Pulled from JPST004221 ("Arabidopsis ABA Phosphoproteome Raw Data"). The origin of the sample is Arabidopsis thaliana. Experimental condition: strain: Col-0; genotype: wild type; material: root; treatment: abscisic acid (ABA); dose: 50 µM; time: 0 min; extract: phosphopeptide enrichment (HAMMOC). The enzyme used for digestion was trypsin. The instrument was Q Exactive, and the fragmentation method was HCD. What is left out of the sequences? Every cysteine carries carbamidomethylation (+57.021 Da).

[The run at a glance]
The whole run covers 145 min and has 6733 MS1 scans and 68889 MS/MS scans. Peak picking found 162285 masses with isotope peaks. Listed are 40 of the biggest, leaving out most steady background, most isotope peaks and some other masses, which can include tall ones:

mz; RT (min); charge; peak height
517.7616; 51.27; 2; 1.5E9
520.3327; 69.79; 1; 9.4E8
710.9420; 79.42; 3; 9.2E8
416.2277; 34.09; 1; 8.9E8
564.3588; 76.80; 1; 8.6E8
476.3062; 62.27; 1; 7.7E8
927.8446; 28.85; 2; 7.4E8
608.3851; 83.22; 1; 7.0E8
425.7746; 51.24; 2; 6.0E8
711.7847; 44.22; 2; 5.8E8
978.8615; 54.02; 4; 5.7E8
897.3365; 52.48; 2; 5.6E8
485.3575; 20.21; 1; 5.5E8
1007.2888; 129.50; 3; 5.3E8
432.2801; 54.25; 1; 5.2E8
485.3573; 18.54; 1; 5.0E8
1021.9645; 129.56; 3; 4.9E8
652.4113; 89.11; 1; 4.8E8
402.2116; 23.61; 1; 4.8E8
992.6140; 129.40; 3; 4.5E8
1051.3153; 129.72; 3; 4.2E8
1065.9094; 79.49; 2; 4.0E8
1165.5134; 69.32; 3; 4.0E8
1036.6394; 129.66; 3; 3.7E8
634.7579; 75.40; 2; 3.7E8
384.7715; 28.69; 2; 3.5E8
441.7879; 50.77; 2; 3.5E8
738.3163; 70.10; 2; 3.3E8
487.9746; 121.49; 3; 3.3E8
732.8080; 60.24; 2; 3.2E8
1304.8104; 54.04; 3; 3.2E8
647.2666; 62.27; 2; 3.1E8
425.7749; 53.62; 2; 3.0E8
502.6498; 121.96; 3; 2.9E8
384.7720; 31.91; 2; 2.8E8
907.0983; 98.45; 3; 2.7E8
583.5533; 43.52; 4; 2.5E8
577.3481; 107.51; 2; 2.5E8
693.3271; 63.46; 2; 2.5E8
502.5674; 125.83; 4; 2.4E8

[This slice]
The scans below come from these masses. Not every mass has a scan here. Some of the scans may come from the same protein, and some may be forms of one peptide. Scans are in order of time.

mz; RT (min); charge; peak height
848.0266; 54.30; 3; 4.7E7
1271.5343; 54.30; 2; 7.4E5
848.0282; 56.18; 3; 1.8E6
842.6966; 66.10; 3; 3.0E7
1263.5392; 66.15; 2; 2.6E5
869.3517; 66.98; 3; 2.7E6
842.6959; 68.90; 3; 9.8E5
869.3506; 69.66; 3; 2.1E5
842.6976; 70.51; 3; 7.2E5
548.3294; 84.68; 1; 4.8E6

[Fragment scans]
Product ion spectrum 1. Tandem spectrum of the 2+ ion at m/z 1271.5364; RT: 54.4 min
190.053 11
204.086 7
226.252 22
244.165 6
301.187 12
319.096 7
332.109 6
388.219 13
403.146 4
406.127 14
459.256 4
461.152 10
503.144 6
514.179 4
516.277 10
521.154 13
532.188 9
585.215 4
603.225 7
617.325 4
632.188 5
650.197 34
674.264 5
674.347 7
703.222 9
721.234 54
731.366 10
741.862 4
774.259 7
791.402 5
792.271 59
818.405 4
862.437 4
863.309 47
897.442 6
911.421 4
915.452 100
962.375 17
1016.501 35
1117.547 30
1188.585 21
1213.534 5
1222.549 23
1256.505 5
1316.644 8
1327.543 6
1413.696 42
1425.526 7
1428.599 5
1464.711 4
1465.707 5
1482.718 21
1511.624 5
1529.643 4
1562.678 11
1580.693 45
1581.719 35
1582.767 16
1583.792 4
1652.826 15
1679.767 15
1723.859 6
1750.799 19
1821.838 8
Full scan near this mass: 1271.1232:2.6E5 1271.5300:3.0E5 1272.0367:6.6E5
Best match: (+42.01)-M(+15.99)ESDEAAAVS(+79.97)PQATTPSGGTGASGPK, probability 99%
From: WD-40 repeat-containing protein MSI4 (MSI4, O22607)
Matched peaks:
* 244.165 = y2+
* 301.187 = y3+
* 388.219 = y4+
* 459.256 = y5+
* 516.277 = y6+
* 617.325 = y7+
* 674.347 = y8+
* 731.366 = y9+
* 818.405 = y10+
* 915.452 = y11+
* 1016.501 = y12+
* 1117.547 = y13+
* 1188.585 = y14+
* 1316.644 = y15+
* 1413.696 = y16+
* 1580.693 = y17+
* 1679.767 = y18+
* 1750.799 = y19+
* 1821.838 = y20+
* 911.421 = y20++
* 190.053 = b1+
* 319.096 = b2+
* 406.127 = b3+
* 521.154 = b4+
* 650.197 = b5+
* 721.234 = b6+
* 792.271 = b7+
* 863.309 = b8+
* 962.375 = b9+
* 1425.526 = b13+
* 897.442 = y11-H2O+
* 1482.718 = y17-H3PO4+
* 1562.678 = y17-H2O+
* 741.862 = y17-H3PO4++
* 791.402 = y18-H3PO4++
* 1652.826 = y19-H3PO4+
* 1723.859 = y20-H3PO4+
* 862.437 = y20-H3PO4++
* 503.144 = b4-H2O+
* 632.188 = b5-H2O+
* 703.222 = b6-H2O+
* 774.259 = b7-H2O+
* 1256.505 = b12-H3PO4+
* 1327.543 = b13-H3PO4+
* 1428.599 = b14-H3PO4+
* 1529.643 = b15-H3PO4+
* 1222.549 = precursor-H3PO4++
* 332.109 = internal ESD
* 403.146 = internal SDEA
* 461.152 = internal ESDE

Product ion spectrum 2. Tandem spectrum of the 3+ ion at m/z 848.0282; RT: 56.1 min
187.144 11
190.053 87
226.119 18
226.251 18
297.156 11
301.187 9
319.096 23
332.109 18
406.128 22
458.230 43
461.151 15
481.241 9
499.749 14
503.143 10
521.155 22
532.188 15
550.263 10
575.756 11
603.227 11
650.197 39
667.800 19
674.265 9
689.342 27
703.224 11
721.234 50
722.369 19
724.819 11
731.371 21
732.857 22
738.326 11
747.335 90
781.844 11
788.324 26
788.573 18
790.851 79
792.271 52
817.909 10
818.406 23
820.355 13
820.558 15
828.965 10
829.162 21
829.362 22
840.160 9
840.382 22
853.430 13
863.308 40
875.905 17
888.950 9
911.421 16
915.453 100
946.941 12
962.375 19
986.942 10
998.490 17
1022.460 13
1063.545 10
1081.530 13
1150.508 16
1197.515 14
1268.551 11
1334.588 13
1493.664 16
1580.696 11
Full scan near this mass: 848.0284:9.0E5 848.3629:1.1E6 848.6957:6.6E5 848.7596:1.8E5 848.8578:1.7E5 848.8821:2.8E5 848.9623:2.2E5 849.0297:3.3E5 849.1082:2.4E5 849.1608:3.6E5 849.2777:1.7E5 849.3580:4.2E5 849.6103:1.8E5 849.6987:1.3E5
The same neutral mass as scan 1, in a different charge state, but 2 min later. A modification may sit on another residue here, which would move the fragments between the two sites. The peaks in common include that scan's b8+, b9+, y3+, y9+, y10+, y11+, y17+ and y20++.
Best match: (+42.01)-M(+15.99)ESDEAAAVSPQATT(+79.97)PSGGTGASGPK, probability 98%
From: WD-40 repeat-containing protein MSI4 (MSI4, O22607)
Matched peaks:
* 301.187 = y3+
* 731.371 = y9+
* 818.406 = y10+
* 915.453 = y11+
* 458.230 = y11++
* 1197.515 = y13+
* 1268.551 = y14+
* 1493.664 = y16+
* 747.335 = y16++
* 1580.696 = y17+
* 790.851 = y17++
* 840.382 = y18++
* 875.905 = y19++
* 911.421 = y20++
* 946.941 = y21++
* 190.053 = b1+
* 319.096 = b2+
* 406.128 = b3+
* 521.155 = b4+
* 650.197 = b5+
* 721.234 = b6+
* 792.271 = b7+
* 863.308 = b8+
* 962.375 = b9+
* 998.490 = y12-H3PO4+
* 499.749 = y12-H3PO4++
* 738.326 = y16-H2O++
* 781.844 = y17-H2O++
* 503.143 = b4-H2O+
* 703.224 = b6-H2O+
* 226.119 = internal PQ
* 297.156 = internal PQA
* 332.109 = internal ESD
* 461.151 = internal ESDE

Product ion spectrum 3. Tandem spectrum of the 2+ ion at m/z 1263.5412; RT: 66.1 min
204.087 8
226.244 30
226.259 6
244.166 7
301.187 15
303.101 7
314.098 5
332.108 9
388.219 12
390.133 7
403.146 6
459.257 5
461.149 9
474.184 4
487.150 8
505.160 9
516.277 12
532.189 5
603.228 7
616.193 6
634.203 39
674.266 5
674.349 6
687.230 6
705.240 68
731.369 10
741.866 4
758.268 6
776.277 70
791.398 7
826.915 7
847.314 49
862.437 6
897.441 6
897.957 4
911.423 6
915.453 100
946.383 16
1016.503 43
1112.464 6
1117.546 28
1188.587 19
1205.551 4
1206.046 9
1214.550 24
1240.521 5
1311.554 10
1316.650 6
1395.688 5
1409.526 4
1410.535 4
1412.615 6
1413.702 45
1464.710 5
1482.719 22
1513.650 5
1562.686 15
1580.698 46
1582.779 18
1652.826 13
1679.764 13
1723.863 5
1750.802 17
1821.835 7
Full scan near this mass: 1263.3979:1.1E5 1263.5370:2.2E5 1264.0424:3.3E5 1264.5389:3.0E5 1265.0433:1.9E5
Relative to scan 1, the neutral mass is about 15.99 Da lighter. Recurring here: that scan's y14+, y15+, y16+, y17+, y18+, y19+, y20+ and y20++. Moved by the same mass: scan 1's b2+ to 303.101, b3+ to 390.133, b4+ to 505.160, b5+ to 634.203, b6+ to 705.240.
Best match: (+42.01)-MESDEAAAVS(+79.97)PQATTPSGGTGASGPK, probability 99%
From: WD-40 repeat-containing protein MSI4 (MSI4, O22607)
Matched peaks:
* 244.166 = y2+
* 301.187 = y3+
* 388.219 = y4+
* 459.257 = y5+
* 516.277 = y6+
* 674.349 = y8+
* 731.369 = y9+
* 915.453 = y11+
* 1016.503 = y12+
* 1117.546 = y13+
* 1188.587 = y14+
* 1316.650 = y15+
* 1413.702 = y16+
* 1580.698 = y17+
* 1679.764 = y18+
* 1750.802 = y19+
* 1821.835 = y20+
* 911.423 = y20++
* 303.101 = b2+
* 390.133 = b3+
* 505.160 = b4+
* 634.203 = b5+
* 705.240 = b6+
* 776.277 = b7+
* 847.314 = b8+
* 946.383 = b9+
* 1409.526 = b13+
* 897.441 = y11-H2O+
* 1395.688 = y16-H2O+
* 1482.719 = y17-H3PO4+
* 1562.686 = y17-H2O+
* 741.866 = y17-H3PO4++
* 791.398 = y18-H3PO4++
* 1652.826 = y19-H3PO4+
* 826.915 = y19-H3PO4++
* 1723.863 = y20-H3PO4+
* 862.437 = y20-H3PO4++
* 897.957 = y21-H3PO4++
* 487.150 = b4-H2O+
* 616.193 = b5-H2O+
* 687.230 = b6-H2O+
* 758.268 = b7-H2O+
* 1112.464 = b11-H3PO4+
* 1240.521 = b12-H3PO4+
* 1311.554 = b13-H3PO4+
* 1513.650 = b15-H3PO4+
* 1214.550 = precursor-H3PO4++
* 314.098 = internal ESD-H2O
* 332.108 = internal ESD
* 403.146 = internal SDEA
* 461.149 = internal ESDE
* 1410.535 = b13+ 13C

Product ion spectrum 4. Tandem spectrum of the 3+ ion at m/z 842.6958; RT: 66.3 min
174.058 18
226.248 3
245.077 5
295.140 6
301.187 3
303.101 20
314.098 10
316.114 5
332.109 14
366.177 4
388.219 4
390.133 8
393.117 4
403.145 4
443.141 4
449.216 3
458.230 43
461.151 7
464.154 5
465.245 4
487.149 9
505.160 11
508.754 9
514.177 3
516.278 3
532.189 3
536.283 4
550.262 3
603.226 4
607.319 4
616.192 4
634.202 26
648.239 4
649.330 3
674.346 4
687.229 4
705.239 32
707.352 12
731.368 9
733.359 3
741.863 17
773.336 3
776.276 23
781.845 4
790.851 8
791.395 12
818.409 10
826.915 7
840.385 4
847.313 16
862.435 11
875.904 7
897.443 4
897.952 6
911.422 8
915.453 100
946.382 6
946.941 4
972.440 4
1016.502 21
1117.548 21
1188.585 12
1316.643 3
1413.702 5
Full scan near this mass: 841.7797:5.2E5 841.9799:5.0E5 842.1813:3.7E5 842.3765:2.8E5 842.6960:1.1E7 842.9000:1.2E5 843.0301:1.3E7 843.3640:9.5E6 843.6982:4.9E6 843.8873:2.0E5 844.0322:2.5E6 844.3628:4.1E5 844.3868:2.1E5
Same neutral mass as scan 3, at another charge and at about the same time. Recurring here: scan 3's y9+, y11+, y12+, y13+, y14+, y15+, y16+ and y20++.
Best match: (+42.01)-MESDEAAAVS(+79.97)PQATTPSGGTGASGPK, probability 99%
From: WD-40 repeat-containing protein MSI4 (MSI4, O22607)
Matched peaks:
* 301.187 = y3+
* 388.219 = y4+
* 516.278 = y6+
* 674.346 = y8+
* 731.368 = y9+
* 915.453 = y11+
* 458.230 = y11++
* 1016.502 = y12+
* 508.754 = y12++
* 1117.548 = y13+
* 1188.585 = y14+
* 1316.643 = y15+
* 1413.702 = y16+
* 707.352 = y16++
* 790.851 = y17++
* 840.385 = y18++
* 875.904 = y19++
* 911.422 = y20++
* 946.941 = y21++
* 174.058 = b1+
* 303.101 = b2+
* 390.133 = b3+
* 505.160 = b4+
* 634.202 = b5+
* 705.239 = b6+
* 776.276 = b7+
* 847.313 = b8+
* 946.382 = b9+
* 897.443 = y11-H2O+
* 741.863 = y17-H3PO4++
* 781.845 = y17-H2O++
* 791.395 = y18-H3PO4++
* 826.915 = y19-H3PO4++
* 862.435 = y20-H3PO4++
* 897.952 = y21-H3PO4++
* 487.149 = b4-H2O+
* 616.192 = b5-H2O+
* 687.229 = b6-H2O+
* 245.077 = internal DE
* 314.098 = internal ESD-H2O
* 316.114 = internal DEA
* 332.109 = internal ESD
* 393.117 = internal S(+79.97)PQ
* 403.145 = internal SDEA
* 461.151 = internal ESDE
* 464.154 = internal S(+79.97)PQA

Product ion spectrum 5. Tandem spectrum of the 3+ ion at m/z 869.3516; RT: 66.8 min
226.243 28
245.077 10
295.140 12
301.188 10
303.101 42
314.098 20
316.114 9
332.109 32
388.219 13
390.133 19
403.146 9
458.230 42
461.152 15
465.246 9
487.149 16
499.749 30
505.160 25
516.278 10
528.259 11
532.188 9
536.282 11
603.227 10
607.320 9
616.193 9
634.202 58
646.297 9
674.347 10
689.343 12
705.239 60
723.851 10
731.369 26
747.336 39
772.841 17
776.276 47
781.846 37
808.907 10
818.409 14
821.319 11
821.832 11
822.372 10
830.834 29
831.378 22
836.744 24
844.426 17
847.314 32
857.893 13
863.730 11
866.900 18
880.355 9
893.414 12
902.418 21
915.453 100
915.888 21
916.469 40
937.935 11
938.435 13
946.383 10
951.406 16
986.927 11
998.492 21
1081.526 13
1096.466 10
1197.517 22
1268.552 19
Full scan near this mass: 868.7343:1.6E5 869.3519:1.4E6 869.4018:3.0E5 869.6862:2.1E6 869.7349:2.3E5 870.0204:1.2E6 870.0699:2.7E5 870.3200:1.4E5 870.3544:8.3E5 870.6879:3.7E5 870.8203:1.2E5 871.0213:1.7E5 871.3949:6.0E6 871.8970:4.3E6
Compared with scan 3, the neutral mass is about 79.97 Da heavier. The peaks in common include that scan's b8+, b9+, y3+, y4+, y6+, y8+, y9+ and y11+. Moved by the same mass, divided by the ion's charge: that scan's y12+ to 1096.466, y13+ to 1197.517, y14+ to 1268.552, y20++ to 951.406.
Best match: (+42.01)-MESDEAAAVS(+79.97)PQATT(+79.97)PSGGTGASGPK, probability 99%
From: WD-40 repeat-containing protein MSI4 (MSI4, O22607)
Matched peaks:
* 301.188 = y3+
* 388.219 = y4+
* 516.278 = y6+
* 674.347 = y8+
* 731.369 = y9+
* 915.453 = y11+
* 458.230 = y11++
* 1096.466 = y12+
* 1197.517 = y13+
* 1268.552 = y14+
* 747.336 = y16++
* 830.834 = y17++
* 915.888 = y19++
* 951.406 = y20++
* 986.927 = y21++
* 303.101 = b2+
* 390.133 = b3+
* 505.160 = b4+
* 634.202 = b5+
* 705.239 = b6+
* 776.276 = b7+
* 847.314 = b8+
* 946.383 = b9+
* 998.492 = y12-H3PO4+
* 499.749 = y12-H3PO4++
* 781.846 = y17-H3PO4++
* 821.832 = y17-H2O++
* 831.378 = y18-H3PO4++
* 866.900 = y19-H3PO4++
* 902.418 = y20-H3PO4++
* 937.935 = y21-H3PO4++
* 487.149 = b4-H2O+
* 616.193 = b5-H2O+
* 245.077 = internal DE
* 314.098 = internal ESD-H2O
* 316.114 = internal DEA
* 332.109 = internal ESD
* 403.146 = internal SDEA
* 461.152 = internal ESDE
* 938.435 = y21-H3PO4++ 13C

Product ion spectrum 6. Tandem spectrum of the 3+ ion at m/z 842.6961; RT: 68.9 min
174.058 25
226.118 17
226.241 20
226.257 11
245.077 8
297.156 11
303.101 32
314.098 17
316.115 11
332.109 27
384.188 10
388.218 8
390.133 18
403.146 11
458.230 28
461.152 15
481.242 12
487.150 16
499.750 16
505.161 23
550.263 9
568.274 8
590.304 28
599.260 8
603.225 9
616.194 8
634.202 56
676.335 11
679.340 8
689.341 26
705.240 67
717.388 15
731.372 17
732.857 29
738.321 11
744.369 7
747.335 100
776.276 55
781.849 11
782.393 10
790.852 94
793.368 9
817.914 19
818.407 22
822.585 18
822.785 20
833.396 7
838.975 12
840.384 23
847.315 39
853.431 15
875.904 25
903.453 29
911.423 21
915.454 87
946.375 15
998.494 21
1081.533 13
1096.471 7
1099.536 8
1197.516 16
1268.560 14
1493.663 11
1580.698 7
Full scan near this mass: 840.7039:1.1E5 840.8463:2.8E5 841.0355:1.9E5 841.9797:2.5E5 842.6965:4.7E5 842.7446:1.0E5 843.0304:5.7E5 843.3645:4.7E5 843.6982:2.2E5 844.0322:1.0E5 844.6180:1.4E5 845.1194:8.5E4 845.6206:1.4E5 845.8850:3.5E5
The same precursor as scan 4, but 3 min later. A modification may sit on another residue here, which would move the fragments between the two sites. Recurring here: scan 4's y4+, y9+, y11+, y11++, y17++, y18++, y19++ and y20++.
Best match: (+42.01)-MESDEAAAVSPQATT(+79.97)PSGGTGASGPK, probability 99%
From: WD-40 repeat-containing protein MSI4 (MSI4, O22607)
Matched peaks:
* 388.218 = y4+
* 731.372 = y9+
* 818.407 = y10+
* 915.454 = y11+
* 458.230 = y11++
* 1096.471 = y12+
* 1197.516 = y13+
* 599.260 = y13++
* 1268.560 = y14+
* 1493.663 = y16+
* 747.335 = y16++
* 1580.698 = y17+
* 790.852 = y17++
* 840.384 = y18++
* 875.904 = y19++
* 911.423 = y20++
* 174.058 = b1+
* 303.101 = b2+
* 390.133 = b3+
* 505.161 = b4+
* 634.202 = b5+
* 705.240 = b6+
* 776.276 = b7+
* 847.315 = b8+
* 946.375 = b9+
* 998.494 = y12-H3PO4+
* 499.750 = y12-H3PO4++
* 1099.536 = y13-H3PO4+
* 781.849 = y17-H2O++
* 487.150 = b4-H2O+
* 616.194 = b5-H2O+
* 226.118 = internal PQ
* 245.077 = internal DE
* 297.156 = internal PQA
* 314.098 = internal ESD-H2O
* 316.115 = internal DEA
* 332.109 = internal ESD
* 384.188 = internal SPQA
* 403.146 = internal SDEA
* 461.152 = internal ESDE

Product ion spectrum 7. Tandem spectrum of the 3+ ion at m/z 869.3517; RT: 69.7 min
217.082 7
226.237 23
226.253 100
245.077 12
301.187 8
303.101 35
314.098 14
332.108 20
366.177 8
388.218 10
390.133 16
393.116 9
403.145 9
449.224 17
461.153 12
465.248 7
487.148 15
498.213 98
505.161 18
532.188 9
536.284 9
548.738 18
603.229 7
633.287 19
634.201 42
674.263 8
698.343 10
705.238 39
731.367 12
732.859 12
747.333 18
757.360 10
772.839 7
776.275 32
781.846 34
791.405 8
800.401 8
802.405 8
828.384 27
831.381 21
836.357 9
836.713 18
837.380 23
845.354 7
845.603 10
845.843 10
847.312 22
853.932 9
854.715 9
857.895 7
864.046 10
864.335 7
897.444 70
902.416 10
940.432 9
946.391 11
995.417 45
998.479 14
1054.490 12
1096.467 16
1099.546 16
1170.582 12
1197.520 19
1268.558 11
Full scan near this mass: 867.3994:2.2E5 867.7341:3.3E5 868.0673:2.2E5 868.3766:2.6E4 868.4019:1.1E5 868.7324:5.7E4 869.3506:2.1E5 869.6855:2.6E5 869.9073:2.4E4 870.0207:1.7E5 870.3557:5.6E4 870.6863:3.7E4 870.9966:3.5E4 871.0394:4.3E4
Same precursor as scan 5, but 3 min later. A modification may sit on another residue here, which would move the fragments between the two sites. Recurring here: scan 5's b9+, y3+, y4+, y9+, y12+, y13+, y14+ and y16++.
Best match: (+42.01)-MESDEAAAVS(+79.97)PQATTPS(+79.97)GGTGASGPK, probability 95%
From: WD-40 repeat-containing protein MSI4 (MSI4, O22607)
Matched peaks:
* 301.187 = y3+
* 388.218 = y4+
* 731.367 = y9+
* 995.417 = y11+
* 498.213 = y11++
* 1096.467 = y12+
* 548.738 = y12++
* 1197.520 = y13+
* 1268.558 = y14+
* 747.333 = y16++
* 303.101 = b2+
* 390.133 = b3+
* 505.161 = b4+
* 634.201 = b5+
* 705.238 = b6+
* 776.275 = b7+
* 847.312 = b8+
* 946.391 = b9+
* 897.444 = y11-H3PO4+
* 449.224 = y11-H3PO4++
* 1099.546 = y13-H3PO4+
* 1170.582 = y14-H3PO4+
* 698.343 = y16-H3PO4++
* 781.846 = y17-H3PO4++
* 831.381 = y18-H3PO4++
* 902.416 = y20-H3PO4++
* 487.148 = b4-H2O+
* 217.082 = internal ES
* 245.077 = internal DE
* 314.098 = internal ESD-H2O
* 332.108 = internal ESD
* 393.116 = internal S(+79.97)PQ
* 403.145 = internal SDEA
* 461.153 = internal ESDE

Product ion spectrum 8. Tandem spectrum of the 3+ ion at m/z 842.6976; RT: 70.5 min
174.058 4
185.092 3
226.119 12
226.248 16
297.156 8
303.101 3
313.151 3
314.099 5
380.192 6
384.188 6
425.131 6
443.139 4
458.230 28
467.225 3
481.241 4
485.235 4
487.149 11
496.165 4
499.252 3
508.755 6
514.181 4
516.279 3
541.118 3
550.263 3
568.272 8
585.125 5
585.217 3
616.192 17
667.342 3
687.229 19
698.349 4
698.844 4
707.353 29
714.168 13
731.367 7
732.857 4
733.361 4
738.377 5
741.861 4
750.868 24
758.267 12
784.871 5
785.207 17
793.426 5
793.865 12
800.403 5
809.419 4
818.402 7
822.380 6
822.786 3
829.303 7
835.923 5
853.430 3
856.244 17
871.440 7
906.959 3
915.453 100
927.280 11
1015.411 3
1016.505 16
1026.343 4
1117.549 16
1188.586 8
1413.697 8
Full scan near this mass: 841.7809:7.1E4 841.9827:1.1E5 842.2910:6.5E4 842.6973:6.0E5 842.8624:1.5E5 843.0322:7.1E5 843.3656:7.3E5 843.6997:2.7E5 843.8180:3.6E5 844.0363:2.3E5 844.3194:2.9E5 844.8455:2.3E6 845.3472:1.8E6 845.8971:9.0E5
Same neutral mass as scan 3, at another charge, but 4 min later. A modification may sit on another residue here, which would move the fragments between the two sites. Shared peaks include scan 3's b2+, y6+, y9+, y11+, y12+, y13+, y14+ and y16+.
Best match: (+42.01)-MES(+79.97)DEAAAVSPQATTPSGGTGASGPK, probability 99%
From: WD-40 repeat-containing protein MSI4 (MSI4, O22607)
Matched peaks:
* 516.279 = y6+
* 731.367 = y9+
* 818.402 = y10+
* 915.453 = y11+
* 458.230 = y11++
* 1016.505 = y12+
* 508.755 = y12++
* 1117.549 = y13+
* 1188.586 = y14+
* 1413.697 = y16+
* 707.353 = y16++
* 750.868 = y17++
* 800.403 = y18++
* 835.923 = y19++
* 871.440 = y20++
* 906.959 = y21++
* 174.058 = b1+
* 303.101 = b2+
* 585.125 = b4+
* 714.168 = b5+
* 785.207 = b6+
* 856.244 = b7+
* 927.280 = b8+
* 1026.343 = b9+
* 499.252 = y6-NH3+
* 698.349 = y16-H2O++
* 698.844 = y16-NH3++
* 741.861 = y17-H2O++
* 487.149 = b4-H3PO4+
* 616.192 = b5-H3PO4+
* 687.229 = b6-H3PO4+
* 758.267 = b7-H3PO4+
* 829.303 = b8-H3PO4+
* 1015.411 = b10-H3PO4+
* 185.092 = internal SP
* 226.119 = internal PQ
* 297.156 = internal PQA
* 313.151 = internal SPQ
* 384.188 = internal SPQA
* 541.118 = internal ES(+79.97)DE

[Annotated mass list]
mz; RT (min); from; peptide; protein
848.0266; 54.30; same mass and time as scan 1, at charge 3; (+42.01)-M(+15.99)ESDEAAAVS(+79.97)PQATTPSGGTGASGPK; MSI4
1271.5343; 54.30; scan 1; (+42.01)-M(+15.99)ESDEAAAVS(+79.97)PQATTPSGGTGASGPK; MSI4
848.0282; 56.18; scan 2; (+42.01)-M(+15.99)ESDEAAAVSPQATT(+79.97)PSGGTGASGPK; MSI4
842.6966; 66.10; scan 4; (+42.01)-MESDEAAAVS(+79.97)PQATTPSGGTGASGPK; MSI4
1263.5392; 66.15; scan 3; (+42.01)-MESDEAAAVS(+79.97)PQATTPSGGTGASGPK; MSI4
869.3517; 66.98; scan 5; (+42.01)-MESDEAAAVS(+79.97)PQATT(+79.97)PSGGTGASGPK; MSI4
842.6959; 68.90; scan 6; (+42.01)-MESDEAAAVSPQATT(+79.97)PSGGTGASGPK; MSI4
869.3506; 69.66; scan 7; (+42.01)-MESDEAAAVS(+79.97)PQATTPS(+79.97)GGTGASGPK; MSI4
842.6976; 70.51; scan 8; (+42.01)-MES(+79.97)DEAAAVSPQATTPSGGTGASGPK; MSI4
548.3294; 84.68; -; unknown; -